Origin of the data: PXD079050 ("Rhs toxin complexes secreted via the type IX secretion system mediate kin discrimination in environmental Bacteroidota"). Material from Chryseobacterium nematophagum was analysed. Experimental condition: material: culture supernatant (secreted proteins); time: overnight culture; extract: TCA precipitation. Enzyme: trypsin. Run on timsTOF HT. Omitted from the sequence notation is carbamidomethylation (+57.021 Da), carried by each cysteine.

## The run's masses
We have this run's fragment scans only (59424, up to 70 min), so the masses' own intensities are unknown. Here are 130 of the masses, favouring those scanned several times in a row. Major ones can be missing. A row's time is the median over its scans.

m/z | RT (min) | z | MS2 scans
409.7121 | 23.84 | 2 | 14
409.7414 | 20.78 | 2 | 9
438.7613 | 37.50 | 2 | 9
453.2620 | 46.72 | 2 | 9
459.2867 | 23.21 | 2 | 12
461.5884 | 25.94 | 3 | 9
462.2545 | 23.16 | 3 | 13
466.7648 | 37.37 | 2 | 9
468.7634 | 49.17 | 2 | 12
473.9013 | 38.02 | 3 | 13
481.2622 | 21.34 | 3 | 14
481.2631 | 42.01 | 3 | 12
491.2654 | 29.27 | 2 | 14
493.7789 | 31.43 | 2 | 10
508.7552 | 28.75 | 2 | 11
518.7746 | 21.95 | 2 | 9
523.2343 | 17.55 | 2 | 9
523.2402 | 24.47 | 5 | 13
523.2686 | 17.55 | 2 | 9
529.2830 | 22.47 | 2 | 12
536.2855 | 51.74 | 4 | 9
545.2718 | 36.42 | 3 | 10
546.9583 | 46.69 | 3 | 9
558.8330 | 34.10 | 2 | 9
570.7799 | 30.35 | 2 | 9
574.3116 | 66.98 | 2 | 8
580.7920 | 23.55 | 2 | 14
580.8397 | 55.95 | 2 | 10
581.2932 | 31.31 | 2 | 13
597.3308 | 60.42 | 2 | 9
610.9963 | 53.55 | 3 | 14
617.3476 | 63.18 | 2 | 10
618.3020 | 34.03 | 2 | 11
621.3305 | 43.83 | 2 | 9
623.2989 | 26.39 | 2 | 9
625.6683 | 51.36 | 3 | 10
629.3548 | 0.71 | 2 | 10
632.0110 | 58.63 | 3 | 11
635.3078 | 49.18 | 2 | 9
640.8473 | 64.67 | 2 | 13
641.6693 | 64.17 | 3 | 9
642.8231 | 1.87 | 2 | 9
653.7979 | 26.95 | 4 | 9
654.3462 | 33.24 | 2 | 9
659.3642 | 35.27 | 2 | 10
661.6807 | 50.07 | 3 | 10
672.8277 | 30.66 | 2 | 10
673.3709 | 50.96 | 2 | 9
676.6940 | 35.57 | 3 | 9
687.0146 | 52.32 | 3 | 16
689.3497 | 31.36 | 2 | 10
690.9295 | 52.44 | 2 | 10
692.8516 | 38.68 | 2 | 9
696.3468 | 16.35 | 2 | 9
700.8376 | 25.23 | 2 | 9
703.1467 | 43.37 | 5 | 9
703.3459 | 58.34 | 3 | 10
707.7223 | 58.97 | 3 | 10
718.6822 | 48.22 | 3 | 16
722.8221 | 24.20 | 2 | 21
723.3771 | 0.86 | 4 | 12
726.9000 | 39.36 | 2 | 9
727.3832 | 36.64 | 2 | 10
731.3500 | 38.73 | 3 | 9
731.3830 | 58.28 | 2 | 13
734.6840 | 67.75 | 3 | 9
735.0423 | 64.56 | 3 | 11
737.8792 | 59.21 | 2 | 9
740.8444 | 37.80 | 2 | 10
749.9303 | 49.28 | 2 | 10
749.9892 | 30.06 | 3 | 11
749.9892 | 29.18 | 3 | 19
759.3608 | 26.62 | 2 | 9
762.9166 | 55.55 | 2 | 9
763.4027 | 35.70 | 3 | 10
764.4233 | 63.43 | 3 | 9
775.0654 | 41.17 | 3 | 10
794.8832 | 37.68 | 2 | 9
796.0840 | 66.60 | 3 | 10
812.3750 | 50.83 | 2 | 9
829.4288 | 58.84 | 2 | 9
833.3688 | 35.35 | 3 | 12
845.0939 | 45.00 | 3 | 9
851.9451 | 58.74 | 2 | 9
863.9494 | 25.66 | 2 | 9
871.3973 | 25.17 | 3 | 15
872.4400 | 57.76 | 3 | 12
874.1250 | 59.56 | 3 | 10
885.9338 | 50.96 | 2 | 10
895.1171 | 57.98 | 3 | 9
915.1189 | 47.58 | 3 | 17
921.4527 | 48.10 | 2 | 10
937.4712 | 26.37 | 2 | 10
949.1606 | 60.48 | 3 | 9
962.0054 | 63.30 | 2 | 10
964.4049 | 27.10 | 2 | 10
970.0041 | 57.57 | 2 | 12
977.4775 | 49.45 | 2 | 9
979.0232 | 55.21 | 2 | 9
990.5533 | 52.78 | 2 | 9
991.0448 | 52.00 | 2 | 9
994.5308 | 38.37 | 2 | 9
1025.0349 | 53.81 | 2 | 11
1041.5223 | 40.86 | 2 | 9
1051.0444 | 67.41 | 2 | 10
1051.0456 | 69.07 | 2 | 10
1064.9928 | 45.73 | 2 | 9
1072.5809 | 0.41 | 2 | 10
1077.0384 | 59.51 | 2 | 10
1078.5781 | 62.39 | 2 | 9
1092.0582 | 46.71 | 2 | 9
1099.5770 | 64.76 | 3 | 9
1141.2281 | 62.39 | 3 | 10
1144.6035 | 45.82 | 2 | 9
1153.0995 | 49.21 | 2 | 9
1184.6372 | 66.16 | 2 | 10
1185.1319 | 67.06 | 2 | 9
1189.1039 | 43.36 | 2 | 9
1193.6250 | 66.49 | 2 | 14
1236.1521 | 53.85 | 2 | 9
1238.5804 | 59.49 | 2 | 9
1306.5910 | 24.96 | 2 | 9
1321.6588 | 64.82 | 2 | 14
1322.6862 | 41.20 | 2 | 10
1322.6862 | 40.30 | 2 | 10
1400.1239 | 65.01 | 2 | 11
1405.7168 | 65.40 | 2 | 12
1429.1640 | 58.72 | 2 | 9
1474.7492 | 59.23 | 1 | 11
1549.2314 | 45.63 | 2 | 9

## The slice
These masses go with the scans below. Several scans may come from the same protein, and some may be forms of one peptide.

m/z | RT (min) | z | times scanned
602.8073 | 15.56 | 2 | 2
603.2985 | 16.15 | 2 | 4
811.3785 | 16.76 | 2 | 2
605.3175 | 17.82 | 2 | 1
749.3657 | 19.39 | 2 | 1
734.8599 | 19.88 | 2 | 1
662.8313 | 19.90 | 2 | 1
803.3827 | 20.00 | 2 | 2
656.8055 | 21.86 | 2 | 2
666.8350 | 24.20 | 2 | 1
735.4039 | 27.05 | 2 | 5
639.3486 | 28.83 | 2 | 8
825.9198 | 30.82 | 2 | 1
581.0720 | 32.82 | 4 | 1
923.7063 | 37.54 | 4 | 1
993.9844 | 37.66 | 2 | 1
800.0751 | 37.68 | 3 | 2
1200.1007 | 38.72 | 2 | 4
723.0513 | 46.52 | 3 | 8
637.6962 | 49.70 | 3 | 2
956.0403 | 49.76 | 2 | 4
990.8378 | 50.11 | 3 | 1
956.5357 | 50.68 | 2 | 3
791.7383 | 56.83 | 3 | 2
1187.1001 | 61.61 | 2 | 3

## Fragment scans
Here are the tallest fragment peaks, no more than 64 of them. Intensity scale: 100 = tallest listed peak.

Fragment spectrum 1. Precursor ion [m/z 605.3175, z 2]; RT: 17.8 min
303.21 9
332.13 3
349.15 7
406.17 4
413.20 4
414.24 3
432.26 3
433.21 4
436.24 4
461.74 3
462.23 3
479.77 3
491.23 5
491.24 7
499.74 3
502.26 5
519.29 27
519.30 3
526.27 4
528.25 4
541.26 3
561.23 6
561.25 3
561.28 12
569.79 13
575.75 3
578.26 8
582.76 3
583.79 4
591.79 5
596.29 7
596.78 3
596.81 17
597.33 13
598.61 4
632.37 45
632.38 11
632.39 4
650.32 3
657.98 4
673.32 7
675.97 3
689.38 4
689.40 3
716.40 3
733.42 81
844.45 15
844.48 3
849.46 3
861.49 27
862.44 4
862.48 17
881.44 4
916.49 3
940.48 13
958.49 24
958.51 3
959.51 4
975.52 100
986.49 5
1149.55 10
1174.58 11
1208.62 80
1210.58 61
Fragment ions:
mz,ion
303.21,y2 +KR
432.26,y3 +E
519.29,y4 +S
632.37,y5 +L
733.42,y6 +T
861.49,y7 +Q
975.52,y8 +N
569.79,y9^2 +Y
349.15,b3 +AYN
578.26,b5 +QT
502.26,y4-NH3
716.40,y6-NH3
844.45,y7-NH3
958.49,y8-NH3
561.28,y9-NH3^2
561.23,b5-NH3
673.32,b6-H2O
596.81,prec-NH3^2
Best match: AYNQTLSEKR
Confidence: 99%

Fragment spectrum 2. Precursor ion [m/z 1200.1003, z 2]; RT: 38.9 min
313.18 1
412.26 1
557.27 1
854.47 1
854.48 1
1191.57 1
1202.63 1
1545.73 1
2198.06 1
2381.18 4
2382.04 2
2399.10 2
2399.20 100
Fragment ions:
mz,ion
557.27,y5
1545.73,y14
412.26,b4
854.48,b8
2198.06,y20-NH3
2399.20,prec
Best match: LAQVLTNNPDTN[Deamidated]INIYGHTDGK
Confidence: 30%
Also possible: LAQVLTNNPDTNIN[Deamidated]IYGHTDGK (25%)
The fragments leave the site open.

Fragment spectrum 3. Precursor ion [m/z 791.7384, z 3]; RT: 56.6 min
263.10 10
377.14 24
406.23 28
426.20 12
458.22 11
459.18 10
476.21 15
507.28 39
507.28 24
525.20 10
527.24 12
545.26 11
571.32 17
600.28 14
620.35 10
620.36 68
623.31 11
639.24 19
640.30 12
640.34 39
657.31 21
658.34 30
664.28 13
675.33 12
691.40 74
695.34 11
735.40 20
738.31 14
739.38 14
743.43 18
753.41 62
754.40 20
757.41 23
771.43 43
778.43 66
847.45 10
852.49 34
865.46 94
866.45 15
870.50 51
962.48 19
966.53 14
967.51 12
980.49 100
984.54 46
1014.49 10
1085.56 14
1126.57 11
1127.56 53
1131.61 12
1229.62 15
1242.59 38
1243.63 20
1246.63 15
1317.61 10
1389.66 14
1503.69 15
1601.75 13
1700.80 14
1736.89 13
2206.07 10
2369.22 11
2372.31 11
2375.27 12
Fragment ions:
mz,ion
406.23,y4
507.28,y5 +T
620.36,y6 +L
691.40,y7 +A
778.43,y8 +S
865.46,y9 +S
980.49,y10 +D
1127.56,y11 +F
1242.59,y12 +D
1389.66,y13 +F
695.34,y13^2
1503.69,y14 +N
571.32,b5
658.34,b6 +S
771.43,b7 +I
870.50,b8 +V
984.54,b9 +N
1131.61,b10 +F
1246.63,b11 +D
847.45,y9-H2O
962.48,y10-H2O
1014.49,y19-H2O^2
640.34,b6-H2O
753.41,b7-H2O
754.40,b7-NH3
852.49,b8-H2O
966.53,b9-H2O
967.51,b9-NH3
1229.62,b11-NH3
743.43,a7
377.14,internal NFD
458.22,internal TLNE
476.21,internal VNFD
525.20,internal FDFD
Best match: ITLNESIVNFDFDSSALTSTAK
Confidence: 99%

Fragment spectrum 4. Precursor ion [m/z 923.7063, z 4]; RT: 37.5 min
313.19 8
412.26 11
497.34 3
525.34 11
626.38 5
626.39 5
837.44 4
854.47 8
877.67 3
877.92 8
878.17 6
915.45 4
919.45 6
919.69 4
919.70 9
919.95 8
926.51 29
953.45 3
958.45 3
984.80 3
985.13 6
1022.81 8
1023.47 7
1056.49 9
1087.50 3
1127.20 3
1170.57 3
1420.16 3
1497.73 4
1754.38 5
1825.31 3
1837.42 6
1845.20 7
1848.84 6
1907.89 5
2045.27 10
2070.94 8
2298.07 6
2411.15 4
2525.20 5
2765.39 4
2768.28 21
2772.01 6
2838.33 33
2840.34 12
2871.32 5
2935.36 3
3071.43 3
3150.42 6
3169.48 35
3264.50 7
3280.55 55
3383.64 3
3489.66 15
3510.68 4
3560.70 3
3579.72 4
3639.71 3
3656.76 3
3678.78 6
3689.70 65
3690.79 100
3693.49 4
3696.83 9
Fragment ions:
mz,ion
1497.73,y14
1907.89,y18
2070.94,y19 +Y
2298.07,y21 +NI
2411.15,y22 +I
2525.20,y23 +N
2838.33,y26 +PDT
984.80,y27^3 +N
1022.81,y28^3 +N
1056.49,y29^3 +T
3280.55,y30 +L
1127.20,y31^3 +V
877.67,y32^4 +Q
313.19,b3 +LAQ
412.26,b4 +V
525.34,b5 +L
626.38,b6 +T
854.47,b8 +NN
958.45,b27^3
2935.36,y27-NH3
3150.42,y29-NH3
3489.66,y32-H2O
3560.70,y33-H2O
837.44,b8-NH3
919.45,prec-NH3^4
877.92,y32^4 iso1
878.17,y32^4 iso2
919.70,prec-NH3^4 iso1
919.95,prec-NH3^4 iso2
985.13,y27^3 iso1
Best match: LAQVLTNNPDTNINIYGHTDGKGSDAYNQTLSEK
Confidence: 90%

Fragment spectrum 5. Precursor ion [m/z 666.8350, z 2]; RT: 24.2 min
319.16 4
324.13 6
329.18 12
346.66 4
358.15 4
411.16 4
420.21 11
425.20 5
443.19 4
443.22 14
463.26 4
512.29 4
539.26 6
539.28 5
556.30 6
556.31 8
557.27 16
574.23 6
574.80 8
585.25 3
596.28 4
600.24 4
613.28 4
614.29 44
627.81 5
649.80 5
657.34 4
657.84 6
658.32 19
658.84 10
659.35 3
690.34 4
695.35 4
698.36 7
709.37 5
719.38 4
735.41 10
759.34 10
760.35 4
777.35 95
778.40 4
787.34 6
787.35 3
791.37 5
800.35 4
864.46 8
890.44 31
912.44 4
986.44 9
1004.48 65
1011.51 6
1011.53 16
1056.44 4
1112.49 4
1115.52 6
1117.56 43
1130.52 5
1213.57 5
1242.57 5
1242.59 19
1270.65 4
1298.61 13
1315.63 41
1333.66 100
Fragment ions:
mz,ion
319.16,y3 +DGK
420.21,y4 +T
557.27,y5 +H
614.29,y6 +G
777.35,y7 +Y
890.44,y8 +I
1004.48,y9 +N
1117.56,y10 +I
329.18,b3 +TNI
443.22,b4 +N
556.31,b5 +I
719.38,b6 +Y
539.26,y5-H2O
596.28,y6-H2O
759.34,y7-H2O
1213.57,y11-H2O
539.28,b5-NH3
1112.49,b10-NH3
658.32,prec-NH3^2
358.15,internal YGH
411.16,internal GHTD
Best match: TNINIYGHTDGK
Confidence: 99%

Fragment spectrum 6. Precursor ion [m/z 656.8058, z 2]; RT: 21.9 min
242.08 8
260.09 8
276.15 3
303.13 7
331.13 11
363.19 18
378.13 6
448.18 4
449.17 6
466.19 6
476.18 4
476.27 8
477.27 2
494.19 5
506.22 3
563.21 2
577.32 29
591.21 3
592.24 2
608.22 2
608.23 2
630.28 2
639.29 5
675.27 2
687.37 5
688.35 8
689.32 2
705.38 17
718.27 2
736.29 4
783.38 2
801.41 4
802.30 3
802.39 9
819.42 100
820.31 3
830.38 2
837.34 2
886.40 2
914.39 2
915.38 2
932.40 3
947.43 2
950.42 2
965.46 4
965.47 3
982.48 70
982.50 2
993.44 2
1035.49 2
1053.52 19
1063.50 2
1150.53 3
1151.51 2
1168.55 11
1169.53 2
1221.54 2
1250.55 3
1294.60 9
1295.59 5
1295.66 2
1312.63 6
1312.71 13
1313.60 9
Fragment ions:
mz,ion
276.15,y2 +EK
363.19,y3 +S
476.27,y4 +L
577.32,y5 +T
705.38,y6 +Q
819.42,y7 +N
982.48,y8 +Y
1053.52,y9 +A
1168.55,y10 +D
260.09,b3 +GSD
331.13,b4 +A
494.19,b5 +Y
608.23,b6 +N
736.29,b7 +Q
837.34,b8 +T
950.42,b9 +L
687.37,y6-H2O
688.35,y6-NH3
801.41,y7-H2O
802.39,y7-NH3
965.46,y8-NH3
1150.53,y10-H2O
1151.51,y10-NH3
242.08,b3-H2O
476.18,b5-H2O
591.21,b6-NH3
718.27,b7-H2O
820.31,b8-NH3
303.13,a4
466.19,a5
Best match: GSDAYNQTLSEK
Confidence: 99%

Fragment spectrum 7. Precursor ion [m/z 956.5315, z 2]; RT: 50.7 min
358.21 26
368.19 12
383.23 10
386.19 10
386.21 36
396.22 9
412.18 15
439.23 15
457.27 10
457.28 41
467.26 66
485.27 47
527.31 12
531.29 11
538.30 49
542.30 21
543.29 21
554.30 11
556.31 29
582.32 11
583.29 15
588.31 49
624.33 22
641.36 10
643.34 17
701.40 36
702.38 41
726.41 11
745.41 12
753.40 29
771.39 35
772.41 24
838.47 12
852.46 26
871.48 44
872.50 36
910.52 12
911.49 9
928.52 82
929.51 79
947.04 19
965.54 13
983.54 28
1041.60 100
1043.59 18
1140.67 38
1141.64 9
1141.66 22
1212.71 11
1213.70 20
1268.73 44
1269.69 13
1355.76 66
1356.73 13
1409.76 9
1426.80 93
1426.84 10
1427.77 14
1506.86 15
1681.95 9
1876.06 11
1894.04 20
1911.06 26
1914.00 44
Fragment ions:
mz,ion
531.29,y5
588.31,y6 +G
701.40,y7 +L
928.52,y10 +GGI
1041.60,y11 +I
1140.67,y12 +V
1268.73,y14 +GA
1355.76,y15 +S
1426.80,y16 +A
1681.95,y19 +VGV
386.21,b5
485.27,b6 +V
556.31,b7 +A
643.34,b8 +S
771.39,b10 +GA
983.54,b12 +VI
911.49,y10-NH3
1409.76,y16-NH3
368.19,b5-H2O
467.26,b6-H2O
538.30,b7-H2O
753.40,b10-H2O
852.46,b11-H2O
965.54,b12-H2O
358.21,a5
947.04,prec-H2O^2
1911.06,prec
Best match: GTAVGVASGAVIGGILGNNVGK with an M+1 precursor
Confidence: 90%

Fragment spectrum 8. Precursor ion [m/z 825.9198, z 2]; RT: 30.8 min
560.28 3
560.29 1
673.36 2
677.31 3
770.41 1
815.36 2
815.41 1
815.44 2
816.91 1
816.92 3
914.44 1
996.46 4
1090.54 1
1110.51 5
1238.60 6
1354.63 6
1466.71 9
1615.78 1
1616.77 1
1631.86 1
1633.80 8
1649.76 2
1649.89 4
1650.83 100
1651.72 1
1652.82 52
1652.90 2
Fragment ions:
mz,ion
560.28,y5
673.36,y6 +I
996.46,y8 +CY
1110.51,y9 +N
1238.60,y10 +K
677.31,y11^2 +D
1466.71,y12 +L
815.41,b7
816.91,prec-H2O^2
1650.83,prec
Best match: AILDKNCYIGDNVR
Confidence: 99%

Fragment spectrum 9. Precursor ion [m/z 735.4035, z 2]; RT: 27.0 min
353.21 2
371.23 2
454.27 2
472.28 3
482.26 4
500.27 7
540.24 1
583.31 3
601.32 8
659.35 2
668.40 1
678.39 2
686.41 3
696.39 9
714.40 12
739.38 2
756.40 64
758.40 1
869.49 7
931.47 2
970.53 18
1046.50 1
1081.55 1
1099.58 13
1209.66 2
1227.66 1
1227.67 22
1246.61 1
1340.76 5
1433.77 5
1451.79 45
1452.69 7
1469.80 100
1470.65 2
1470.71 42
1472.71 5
Fragment ions:
mz,ion
659.35,y6
756.40,y7 +P
869.49,y8 +L
970.53,y9 +T
1099.58,y10 +E
1227.67,y11 +K
1340.76,y12 +I
371.23,b3 +EIK
500.27,b4 +E
601.32,b5 +T
714.40,b6 +L
739.38,y7-NH3
1209.66,y11-H2O
353.21,b3-H2O
482.26,b4-H2O
583.31,b5-H2O
696.39,b6-H2O
472.28,a4
686.41,a6
1469.80,prec
Best match: EIKETLPGAQVER
Confidence: 99%

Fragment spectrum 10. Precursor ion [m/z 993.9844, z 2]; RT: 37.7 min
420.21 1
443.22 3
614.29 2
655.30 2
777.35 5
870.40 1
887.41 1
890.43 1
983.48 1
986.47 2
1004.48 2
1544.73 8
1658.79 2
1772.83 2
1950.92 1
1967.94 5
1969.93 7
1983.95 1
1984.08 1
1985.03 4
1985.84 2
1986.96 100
Against scan 5, this peptide measures about 654.30 Da heavier. Recurring here: that scan's y4, y6, y7, y8 and y9. Shifted by that mass: scan 5's b3 to 983.48 (b9 here).
Fragment ions:
mz,ion
420.21,y4
614.29,y6 +GH
777.35,y7 +Y
890.43,y8 +I
1004.48,y9 +N
1544.73,y14
1658.79,y15 +N
1772.83,y16 +N
443.22,b4
655.30,b6 +PD
870.40,b8 +TN
983.48,b9 +I
986.47,y9-H2O
1986.96,prec
Best match: LTNNPDTNINIYGHTDGK
Confidence: 99%

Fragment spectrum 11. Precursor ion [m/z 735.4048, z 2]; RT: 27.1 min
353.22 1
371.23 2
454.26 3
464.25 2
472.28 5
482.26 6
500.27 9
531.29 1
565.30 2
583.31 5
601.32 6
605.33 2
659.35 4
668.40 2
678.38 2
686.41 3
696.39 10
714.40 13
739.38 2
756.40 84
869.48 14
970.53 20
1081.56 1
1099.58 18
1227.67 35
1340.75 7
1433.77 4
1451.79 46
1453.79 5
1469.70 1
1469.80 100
Same precursor as scan 9 and at about the same time. Recurring here: scan 9's b6, y6, y7, y8, y9, y10, y11 and y12.
Fragment ions:
mz,ion
531.29,y4
659.35,y6 +GA
756.40,y7 +P
869.48,y8 +L
970.53,y9 +T
1099.58,y10 +E
1227.67,y11 +K
1340.75,y12 +I
371.23,b3 +EIK
500.27,b4 +E
601.32,b5 +T
714.40,b6 +L
739.38,y7-NH3
1081.56,y10-H2O
605.33,y11-H2O^2
353.22,b3-H2O
482.26,b4-H2O
583.31,b5-H2O
696.39,b6-H2O
472.28,a4
686.41,a6
1469.80,prec
Best match: EIKETLPGAQVER
Confidence: 99%

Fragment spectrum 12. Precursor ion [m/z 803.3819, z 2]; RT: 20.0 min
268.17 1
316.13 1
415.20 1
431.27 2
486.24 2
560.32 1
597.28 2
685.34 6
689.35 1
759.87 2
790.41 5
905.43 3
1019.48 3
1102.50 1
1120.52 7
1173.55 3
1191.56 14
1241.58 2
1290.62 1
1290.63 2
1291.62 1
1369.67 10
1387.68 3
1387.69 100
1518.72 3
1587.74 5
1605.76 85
Fragment ions:
mz,ion
431.27,y4
560.32,y5 +E
689.35,y6 +E
790.41,y7 +T
905.43,y8 +D
1019.48,y9 +N
1120.52,y10 +T
1191.56,y11 +A
1290.63,y12 +V
1387.69,y13 +P
1518.72,y14 +M
759.87,y14^2
316.13,b3 +SMP
415.20,b4 +V
486.24,b5 +A
1102.50,y10-H2O
1173.55,y11-H2O
1369.67,y13-H2O
685.34,y13-H2O^2
1605.76,prec
268.17,internal PVA
Best match: SMPVATNDTEEGRAK
Confidence: 99%

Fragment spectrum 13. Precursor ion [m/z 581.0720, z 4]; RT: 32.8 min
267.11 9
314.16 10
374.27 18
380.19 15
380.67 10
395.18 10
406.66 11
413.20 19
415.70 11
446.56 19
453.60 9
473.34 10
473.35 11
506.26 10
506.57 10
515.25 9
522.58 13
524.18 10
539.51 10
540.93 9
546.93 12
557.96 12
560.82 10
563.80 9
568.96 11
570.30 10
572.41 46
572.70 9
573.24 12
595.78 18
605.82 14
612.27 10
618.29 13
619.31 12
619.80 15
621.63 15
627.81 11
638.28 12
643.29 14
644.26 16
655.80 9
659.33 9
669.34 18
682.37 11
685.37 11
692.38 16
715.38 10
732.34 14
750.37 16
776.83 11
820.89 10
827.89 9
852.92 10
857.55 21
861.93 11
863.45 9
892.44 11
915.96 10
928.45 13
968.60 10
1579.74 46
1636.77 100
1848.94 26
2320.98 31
Fragment ions:
mz,ion
374.27,y3 +VKK
473.35,y4 +V
572.41,y5 +V
857.55,y8 +DGI
928.45,b8
515.25,b9^2 +T
619.31,b11^2 +HA
413.20,b11^3
1579.74,b14 +VQD
1636.77,b15 +G
1848.94,b17 +IV
506.26,b9-H2O^2
915.96,b17-H2O^2
Best match: HLKDGDYVTHAVQDGIVVVKK
Confidence: 90%

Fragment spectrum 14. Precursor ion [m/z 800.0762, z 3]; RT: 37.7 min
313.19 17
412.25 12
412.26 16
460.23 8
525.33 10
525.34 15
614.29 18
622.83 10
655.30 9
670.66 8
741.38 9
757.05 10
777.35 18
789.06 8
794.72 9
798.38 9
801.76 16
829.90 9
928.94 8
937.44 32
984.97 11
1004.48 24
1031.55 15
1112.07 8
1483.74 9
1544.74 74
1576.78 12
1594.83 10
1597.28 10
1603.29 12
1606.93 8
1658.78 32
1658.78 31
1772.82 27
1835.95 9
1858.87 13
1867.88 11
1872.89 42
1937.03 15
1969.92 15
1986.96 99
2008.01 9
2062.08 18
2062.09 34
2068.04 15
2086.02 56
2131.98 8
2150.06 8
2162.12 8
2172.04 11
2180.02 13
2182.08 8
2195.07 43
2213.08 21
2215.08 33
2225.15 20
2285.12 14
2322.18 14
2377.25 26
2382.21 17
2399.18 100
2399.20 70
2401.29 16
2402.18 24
Compared with scan 10, this peptide measures about 411.25 Da heavier. Recurring here: that scan's y6, y7, y9, y14, y15 and y16.
Fragment ions:
mz,ion
614.29,y6
777.35,y7 +Y
1004.48,y9 +NI
1544.74,y14
1658.78,y15 +N
829.90,y15^2
1772.82,y16 +N
937.44,y17^2 +T
1986.96,y18 +L
2086.02,y19 +V
2285.12,y21 +AQ
313.19,b3 +LAQ
412.25,b4 +V
525.34,b5 +L
2195.07,b20
928.94,y17-NH3^2
1969.92,y18-NH3
984.97,y18-H2O^2
2068.04,y19-H2O
655.30,internal PDTNIN
Best match: LAQVLTNNPDTNINIYGHTDGK
Confidence: 99%

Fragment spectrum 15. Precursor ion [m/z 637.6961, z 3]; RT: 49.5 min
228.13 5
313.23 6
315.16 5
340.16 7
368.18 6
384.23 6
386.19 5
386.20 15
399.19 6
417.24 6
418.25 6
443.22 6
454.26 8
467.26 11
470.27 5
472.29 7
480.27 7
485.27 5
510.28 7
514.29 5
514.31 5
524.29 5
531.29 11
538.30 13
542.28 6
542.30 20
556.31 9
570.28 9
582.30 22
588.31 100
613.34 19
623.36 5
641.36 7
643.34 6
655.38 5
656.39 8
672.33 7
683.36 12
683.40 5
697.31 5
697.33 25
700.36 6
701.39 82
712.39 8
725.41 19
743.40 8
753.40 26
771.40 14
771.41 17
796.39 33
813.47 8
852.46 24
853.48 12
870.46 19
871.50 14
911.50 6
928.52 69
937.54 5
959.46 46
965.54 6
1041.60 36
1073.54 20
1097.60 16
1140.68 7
Fragment ions:
mz,ion
417.24,y4
531.29,y5 +N
588.31,y6 +G
701.39,y7 +L
871.50,y9 +GI
928.52,y10 +G
1041.60,y11 +I
1140.68,y12 +V
386.20,b5
485.27,b6 +V
556.31,b7 +A
643.34,b8 +S
700.36,b9 +G
771.40,b10 +A
870.46,b11 +V
1097.60,b14 +IGG
911.50,y10-NH3
467.26,b6-H2O
538.30,b7-H2O
753.40,b10-H2O
852.46,b11-H2O
965.54,b12-H2O
743.40,a10
228.13,internal AVG
315.16,internal GVAS
Best match: GTAVGVASGAVIGGILGNNVGK
Confidence: 99%
Apparently also in the isolation window: SLLYVDYFPR, 2+, precursor 636.84. Ions: y4 582.30, y5 697.33, y6 796.39, y7 959.46

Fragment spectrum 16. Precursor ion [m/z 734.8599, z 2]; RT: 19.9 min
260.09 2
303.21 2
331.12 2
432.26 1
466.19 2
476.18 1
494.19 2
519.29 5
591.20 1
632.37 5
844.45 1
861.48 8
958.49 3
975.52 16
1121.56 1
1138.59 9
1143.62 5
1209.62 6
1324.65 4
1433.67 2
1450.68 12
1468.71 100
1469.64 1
Against scan 6, the neutral mass is about 156.11 Da heavier. Recurring here: that scan's b3, b4 and b5. Moved by the same mass: that scan's y2 to 432.26 (y3 here), y3 to 519.29 (y4 here), y4 to 632.37 (y5 here), y6 to 861.48 (y7 here), y7 to 975.52 (y8 here).
Fragment ions:
mz,ion
303.21,y2 +KR
432.26,y3 +E
519.29,y4 +S
632.37,y5 +L
861.48,y7 +QT
975.52,y8 +N
1138.59,y9 +Y
1209.62,y10 +A
1324.65,y11 +D
260.09,b3 +GSD
331.12,b4 +A
494.19,b5 +Y
844.45,y7-NH3
958.49,y8-NH3
1121.56,y9-NH3
476.18,b5-H2O
591.20,b6-NH3
466.19,a5
1468.71,prec
Best match: GSDAYNQTLSEKR
Confidence: 99%

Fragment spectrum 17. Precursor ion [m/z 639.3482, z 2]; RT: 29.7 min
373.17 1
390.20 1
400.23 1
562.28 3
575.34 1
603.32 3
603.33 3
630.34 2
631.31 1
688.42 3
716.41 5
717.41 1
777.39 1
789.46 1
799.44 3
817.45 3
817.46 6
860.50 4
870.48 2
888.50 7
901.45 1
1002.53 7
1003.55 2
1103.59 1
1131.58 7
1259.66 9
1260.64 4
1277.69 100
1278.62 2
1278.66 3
Fragment ions:
mz,ion
390.20,y3 +NEK
562.28,y5 +TA
603.32,b5
716.41,b6 +I
817.46,b7 +T
888.50,b8 +A
1002.53,b9 +N
1131.58,b10 +E
373.17,y3-NH3
1103.59,y10-H2O
799.44,b7-H2O
400.23,b7-H2O^2
870.48,b8-H2O
789.46,a7
860.50,a8
630.34,prec-H2O^2
1277.69,prec
Best match: RVEFAITANEK
Confidence: 99%

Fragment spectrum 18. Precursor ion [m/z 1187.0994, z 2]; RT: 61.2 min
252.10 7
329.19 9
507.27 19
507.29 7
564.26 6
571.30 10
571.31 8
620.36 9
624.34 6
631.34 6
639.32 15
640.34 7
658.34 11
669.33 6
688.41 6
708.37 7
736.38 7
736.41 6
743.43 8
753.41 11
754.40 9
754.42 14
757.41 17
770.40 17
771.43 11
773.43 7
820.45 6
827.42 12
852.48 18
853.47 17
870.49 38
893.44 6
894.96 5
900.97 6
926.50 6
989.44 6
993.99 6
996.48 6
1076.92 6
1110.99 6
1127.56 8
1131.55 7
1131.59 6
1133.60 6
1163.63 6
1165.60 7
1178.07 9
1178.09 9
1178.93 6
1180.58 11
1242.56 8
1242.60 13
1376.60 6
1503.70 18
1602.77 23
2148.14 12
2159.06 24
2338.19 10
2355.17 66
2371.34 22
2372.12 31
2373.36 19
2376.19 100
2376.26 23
The same neutral mass as scan 3, in a different charge state, but 5 min later. The peaks in common include that scan's b7, b8, b10, y5, y6, y11, y12 and y14.
Fragment ions:
mz,ion
507.27,y5
620.36,y6 +L
1127.56,y11
1242.60,y12 +D
1503.70,y14 +NF
1602.77,y15 +V
2159.06,y20
571.31,b5
658.34,b6 +S
771.43,b7 +I
870.49,b8 +V
1131.59,b10 +NF
893.44,y17-NH3^2
640.34,b6-H2O
753.41,b7-H2O
754.40,b7-NH3
852.48,b8-H2O
853.47,b8-NH3
743.43,a7
1178.09,prec-H2O^2
Best match: ITLNESIVNFDFDSSALTSTAK
Confidence: 90%

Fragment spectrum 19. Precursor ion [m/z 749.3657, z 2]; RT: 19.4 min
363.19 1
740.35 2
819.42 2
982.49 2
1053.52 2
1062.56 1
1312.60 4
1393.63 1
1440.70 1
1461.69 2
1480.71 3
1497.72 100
Compared with scan 6, this peptide measures about 185.12 Da heavier. Recurring here: scan 6's y3, y7, y8 and y9.
Fragment ions:
mz,ion
363.19,y3 +SEK
819.42,y7
982.49,y8 +Y
1053.52,y9 +A
1312.60,y12 +GSD
1440.70,y13 +K
1497.72,prec
Best match: GKGSDAYNQTLSEK
Confidence: 90%

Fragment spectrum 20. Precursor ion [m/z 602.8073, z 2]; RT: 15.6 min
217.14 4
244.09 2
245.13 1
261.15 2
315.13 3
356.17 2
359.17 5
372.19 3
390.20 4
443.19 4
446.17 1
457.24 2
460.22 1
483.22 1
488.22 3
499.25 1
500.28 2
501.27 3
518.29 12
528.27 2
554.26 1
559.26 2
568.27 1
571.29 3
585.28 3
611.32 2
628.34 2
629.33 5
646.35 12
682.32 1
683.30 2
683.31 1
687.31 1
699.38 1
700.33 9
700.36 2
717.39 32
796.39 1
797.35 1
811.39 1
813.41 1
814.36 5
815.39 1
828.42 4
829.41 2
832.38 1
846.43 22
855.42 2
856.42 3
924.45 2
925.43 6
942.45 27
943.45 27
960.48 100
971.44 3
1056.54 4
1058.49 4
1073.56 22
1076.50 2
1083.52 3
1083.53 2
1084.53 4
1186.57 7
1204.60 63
Fragment ions:
mz,ion
261.15,y2 +NK
390.20,y3 +E
518.29,y4 +K
646.35,y5 +Q
717.39,y6 +A
846.43,y7 +E
960.48,y8 +N
1073.56,y9 +I
245.13,b2 +MI
359.17,b3 +N
488.22,b4 +E
559.26,b5 +A
687.31,b6 +Q
1058.49,b9 +KEN
372.19,y3-H2O
500.28,y4-H2O
501.27,y4-NH3
628.34,y5-H2O
629.33,y5-NH3
699.38,y6-H2O
700.36,y6-NH3
828.42,y7-H2O
829.41,y7-NH3
943.45,y8-NH3
1056.54,y9-NH3
528.27,y9-H2O^2
217.14,a2
460.22,a4
1204.60,prec
244.09,internal NE
315.13,internal NEA
443.19,internal NEAQ
457.24,internal EAQK
Best match: MINEAQKENK
Confidence: 99%

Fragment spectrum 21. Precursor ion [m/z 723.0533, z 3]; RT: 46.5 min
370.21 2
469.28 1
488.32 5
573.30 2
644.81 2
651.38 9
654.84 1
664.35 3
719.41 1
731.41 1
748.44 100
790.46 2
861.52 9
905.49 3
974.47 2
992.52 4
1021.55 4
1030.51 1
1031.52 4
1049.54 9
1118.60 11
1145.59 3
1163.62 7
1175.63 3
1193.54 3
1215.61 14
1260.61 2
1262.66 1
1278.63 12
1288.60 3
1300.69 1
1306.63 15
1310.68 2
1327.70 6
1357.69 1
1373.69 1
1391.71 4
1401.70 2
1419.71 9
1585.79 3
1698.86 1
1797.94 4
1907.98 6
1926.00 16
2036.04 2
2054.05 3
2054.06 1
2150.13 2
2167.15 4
Fragment ions: no ion series assigned
Best match: no reliable match

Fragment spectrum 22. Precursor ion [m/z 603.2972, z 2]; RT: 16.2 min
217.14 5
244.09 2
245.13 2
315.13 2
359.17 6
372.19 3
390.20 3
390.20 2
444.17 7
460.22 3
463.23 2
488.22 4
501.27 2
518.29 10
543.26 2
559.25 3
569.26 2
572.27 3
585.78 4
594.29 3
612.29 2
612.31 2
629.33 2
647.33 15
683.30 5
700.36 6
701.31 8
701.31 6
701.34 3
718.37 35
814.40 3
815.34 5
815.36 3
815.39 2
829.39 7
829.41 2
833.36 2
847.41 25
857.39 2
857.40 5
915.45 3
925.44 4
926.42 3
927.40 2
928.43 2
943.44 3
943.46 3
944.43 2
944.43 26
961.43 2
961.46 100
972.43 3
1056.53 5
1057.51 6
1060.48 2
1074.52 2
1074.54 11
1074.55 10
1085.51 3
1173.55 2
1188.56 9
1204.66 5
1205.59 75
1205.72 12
Against scan 20, the neutral mass is about 0.98 Da heavier. Shared peaks include that scan's b2, b3, b4, b5, y3 and y4. Shifted by that mass: that scan's y5 to 647.33, y6 to 718.37, y7 to 847.41, y8 to 961.46, y9 to 1074.55.
Fragment ions:
mz,ion
390.20,y3 +ENK
518.29,y4 +K
647.33,y5 +Q[Deamidated]
718.37,y6 +A
847.41,y7 +E
961.46,y8 +N
1074.55,y9 +I
245.13,b2 +MI
359.17,b3 +N
488.22,b4 +E
559.25,b5 +A
372.19,y3-H2O
501.27,y4-NH3
629.33,y5-H2O
700.36,y6-H2O
701.34,y6-NH3
943.44,y8-H2O
944.43,y8-NH3
1056.53,y9-H2O
1057.51,y9-NH3
217.14,a2
460.22,a4
594.29,prec-H2O^2
1205.59,prec
244.09,internal NE
315.13,internal NEA
444.17,internal NEAQ[Deamidated]
Best match: MINEAQ[Deamidated]KENK
Confidence: 99%

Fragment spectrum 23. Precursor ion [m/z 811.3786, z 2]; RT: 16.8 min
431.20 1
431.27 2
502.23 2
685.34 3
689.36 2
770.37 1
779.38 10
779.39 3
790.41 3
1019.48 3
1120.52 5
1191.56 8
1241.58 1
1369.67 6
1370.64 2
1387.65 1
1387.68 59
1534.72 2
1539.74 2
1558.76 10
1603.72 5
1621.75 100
Compared with scan 12, this peptide measures about 15.99 Da heavier. Recurring here: that scan's y4, y6, y7, y9, y10, y11 and y13. Moved by the same mass: scan 12's b4 to 431.20, b5 to 502.23, y14 to 1534.72.
Fragment ions:
mz,ion
431.27,y4
689.36,y6 +EE
790.41,y7 +T
1019.48,y9 +ND
1120.52,y10 +T
1191.56,y11 +A
1387.68,y13 +PV
1534.72,y14 +M[Oxidation]
431.20,b4
502.23,b5 +A
1369.67,y13-H2O
685.34,y13-H2O^2
779.38,prec-CH4SO^2
1621.75,prec
Best match: SM[Oxidation]PVATNDTEEGRAK
Confidence: 99%

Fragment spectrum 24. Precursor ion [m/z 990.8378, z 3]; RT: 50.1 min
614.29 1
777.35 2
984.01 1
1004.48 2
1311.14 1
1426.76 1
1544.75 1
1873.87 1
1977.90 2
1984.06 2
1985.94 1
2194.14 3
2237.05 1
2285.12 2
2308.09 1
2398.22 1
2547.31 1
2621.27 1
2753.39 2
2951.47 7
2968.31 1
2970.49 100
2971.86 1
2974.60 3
Relative to scan 14, the neutral mass is about 572.28 Da heavier. The peaks in common include that scan's y6, y7, y9, y14 and y21.
Fragment ions:
mz,ion
614.29,y6
777.35,y7 +Y
1004.48,y9 +NI
1544.75,y14
1873.87,y17 +TNN
2285.12,y21
2398.22,y22 +L
1426.76,b13
984.01,b18^2
2194.14,b20 +NI
2970.49,prec
Best match: TN[Deamidated]LDKLAQVLTNNPDTNINIYGHTDGK
Confidence: 70%
Also possible: TNLDKLAQ[Deamidated]VLTNNPDTNINIYGHTDGK (10%)
The fragments leave the site open.

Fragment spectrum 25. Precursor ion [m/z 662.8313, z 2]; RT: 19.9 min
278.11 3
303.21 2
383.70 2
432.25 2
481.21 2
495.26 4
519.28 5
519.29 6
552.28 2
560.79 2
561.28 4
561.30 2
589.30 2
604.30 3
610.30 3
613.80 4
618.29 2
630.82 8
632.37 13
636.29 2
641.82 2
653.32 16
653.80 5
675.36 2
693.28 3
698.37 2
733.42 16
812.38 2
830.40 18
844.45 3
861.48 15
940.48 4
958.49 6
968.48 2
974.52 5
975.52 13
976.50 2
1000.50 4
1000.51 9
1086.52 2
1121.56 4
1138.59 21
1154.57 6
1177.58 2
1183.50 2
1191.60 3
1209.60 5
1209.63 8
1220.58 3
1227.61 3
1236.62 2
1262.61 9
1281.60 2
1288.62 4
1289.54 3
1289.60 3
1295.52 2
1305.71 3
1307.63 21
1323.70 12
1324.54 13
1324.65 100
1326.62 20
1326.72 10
Relative to scan 1, the neutral mass is about 115.03 Da heavier. Recurring here: scan 1's y2, y3, y4, y5, y6, y7 and y8. Shifted by that mass: scan 1's b5 to 693.28 (b6 here).
Fragment ions:
mz,ion
303.21,y2 +KR
432.25,y3 +E
519.29,y4 +S
632.37,y5 +L
733.42,y6 +T
861.48,y7 +Q
975.52,y8 +N
1138.59,y9 +Y
1209.63,y10 +A
693.28,b6
844.45,y7-NH3
958.49,y8-NH3
1121.56,y9-NH3
560.79,y9-H2O^2
561.28,y9-NH3^2
1191.60,y10-H2O
1324.65,prec
Best match: DAYNQTLSEKR
Confidence: 99%

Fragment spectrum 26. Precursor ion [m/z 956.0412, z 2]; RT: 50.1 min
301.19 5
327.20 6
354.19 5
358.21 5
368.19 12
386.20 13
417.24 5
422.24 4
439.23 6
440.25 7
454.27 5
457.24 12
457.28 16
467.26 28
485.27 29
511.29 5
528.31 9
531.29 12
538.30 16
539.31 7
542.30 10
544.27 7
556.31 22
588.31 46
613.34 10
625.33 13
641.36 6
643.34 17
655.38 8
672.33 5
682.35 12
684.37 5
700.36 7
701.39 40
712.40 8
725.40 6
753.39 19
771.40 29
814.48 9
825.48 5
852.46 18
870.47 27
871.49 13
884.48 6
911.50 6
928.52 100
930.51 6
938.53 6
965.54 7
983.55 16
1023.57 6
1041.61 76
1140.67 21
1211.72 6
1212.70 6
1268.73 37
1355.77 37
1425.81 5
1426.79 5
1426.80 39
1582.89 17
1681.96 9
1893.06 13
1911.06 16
Same neutral mass as scan 15, at another charge. Shared peaks include scan 15's y4, y5, y6, y7, y9, y10, y11 and y12.
Fragment ions:
mz,ion
417.24,y4
531.29,y5 +N
588.31,y6 +G
701.39,y7 +L
814.48,y8 +I
871.49,y9 +G
928.52,y10 +G
1041.61,y11 +I
1140.67,y12 +V
1211.72,y13 +A
1268.73,y14 +G
1355.77,y15 +S
1426.80,y16 +A
1582.89,y18 +GV
1681.96,y19 +V
386.20,b5
485.27,b6 +V
556.31,b7 +A
643.34,b8 +S
700.36,b9 +G
771.40,b10 +A
870.47,b11 +V
983.55,b12 +I
684.37,y7-NH3
368.19,b5-H2O
467.26,b6-H2O
538.30,b7-H2O
625.33,b8-H2O
682.35,b9-H2O
753.39,b10-H2O
852.46,b11-H2O
965.54,b12-H2O
358.21,a5
457.28,a6
528.31,a7
1911.06,prec
327.20,internal AVGV
Best match: GTAVGVASGAVIGGILGNNVGK
Confidence: 99%

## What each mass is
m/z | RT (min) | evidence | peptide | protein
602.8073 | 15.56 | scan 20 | MINEAQKENK | Glycine zipper 2TM domain-containing protein (A0A3M7LBG9)
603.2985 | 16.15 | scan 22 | MINEAQ[Deamidated]KENK | Glycine zipper 2TM domain-containing protein (A0A3M7LBG9)
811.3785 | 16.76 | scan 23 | SM[Oxidation]PVATNDTEEGRAK | Glycine zipper 2TM domain-containing protein (A0A3M7LBG9)
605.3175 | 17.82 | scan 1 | AYNQTLSEKR | Glycine zipper 2TM domain-containing protein (A0A3M7LBG9)
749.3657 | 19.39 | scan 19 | GKGSDAYNQTLSEK | Glycine zipper 2TM domain-containing protein (A0A3M7LBG9)
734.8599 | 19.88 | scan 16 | GSDAYNQTLSEKR | Glycine zipper 2TM domain-containing protein (A0A3M7LBG9)
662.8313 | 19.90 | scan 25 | DAYNQTLSEKR | Glycine zipper 2TM domain-containing protein (A0A3M7LBG9)
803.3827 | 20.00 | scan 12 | SMPVATNDTEEGRAK | Glycine zipper 2TM domain-containing protein (A0A3M7LBG9)
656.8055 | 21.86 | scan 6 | GSDAYNQTLSEK | Glycine zipper 2TM domain-containing protein (A0A3M7LBG9)
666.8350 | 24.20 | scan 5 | TNINIYGHTDGK | Glycine zipper 2TM domain-containing protein (A0A3M7LBG9)
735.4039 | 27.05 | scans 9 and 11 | EIKETLPGAQVER | Glycine zipper 2TM domain-containing protein (A0A3M7LBG9)
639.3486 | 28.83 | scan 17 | RVEFAITANEK | Glycine zipper 2TM domain-containing protein (A0A3M7LBG9)
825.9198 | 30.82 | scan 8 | AILDKNCYIGDNVR | Glucose-1-phosphate adenylyltransferase (A0A3M7L6I5)
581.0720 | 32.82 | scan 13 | HLKDGDYVTHAVQDGIVVVKK | Glucose-1-phosphate adenylyltransferase (A0A3M7L6I5)
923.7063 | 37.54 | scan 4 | LAQVLTNNPDTNINIYGHTDGKGSDAYNQTLSEK | Glycine zipper 2TM domain-containing protein (A0A3M7LBG9)
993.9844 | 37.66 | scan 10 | LTNNPDTNINIYGHTDGK | Glycine zipper 2TM domain-containing protein (A0A3M7LBG9)
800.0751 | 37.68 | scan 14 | LAQVLTNNPDTNINIYGHTDGK | Glycine zipper 2TM domain-containing protein (A0A3M7LBG9)
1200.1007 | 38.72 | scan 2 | LAQVLTNNPDTN[Deamidated]INIYGHTDGK (only a guess) | Glycine zipper 2TM domain-containing protein (A0A3M7LBG9), if the peptide is right
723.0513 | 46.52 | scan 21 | unknown | -
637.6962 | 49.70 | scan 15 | GTAVGVASGAVIGGILGNNVGK | Glycine zipper 2TM domain-containing protein (A0A3M7LBG9)
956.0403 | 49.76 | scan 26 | GTAVGVASGAVIGGILGNNVGK | Glycine zipper 2TM domain-containing protein (A0A3M7LBG9)
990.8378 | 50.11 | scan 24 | TN[Deamidated]LDKLAQVLTNNPDTNINIYGHTDGK (uncertain) | Glycine zipper 2TM domain-containing protein (A0A3M7LBG9), if the peptide is right
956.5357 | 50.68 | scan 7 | GTAVGVASGAVIGGILGNNVGK with an M+1 precursor | Glycine zipper 2TM domain-containing protein (A0A3M7LBG9)
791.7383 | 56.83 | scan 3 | ITLNESIVNFDFDSSALTSTAK | Glycine zipper 2TM domain-containing protein (A0A3M7LBG9)
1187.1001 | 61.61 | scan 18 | ITLNESIVNFDFDSSALTSTAK | Glycine zipper 2TM domain-containing protein (A0A3M7LBG9)

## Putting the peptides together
- Scans 1, 3, 4, 5, 6, 7, 9, 10, 11, 12, 14, 15, 16, 17, 18, 19, 20, 22, 23, 25 and 26: 15 peptides of Glycine zipper 2TM domain-containing protein (D1631_14620, A0A3M7LBG9). These scans cover residues 34-55, 87-99, 106-127, 133-167, 193-207 and 210-230 of its 230 residues. Scans 2 and 24 may belong here too.
- Scans 8 and 13: 2 peptides of Glucose-1-phosphate adenylyltransferase (D1632_12035, A0A3M7L6I5). These scans cover residues 372-385 and 391-411 of its 422 residues.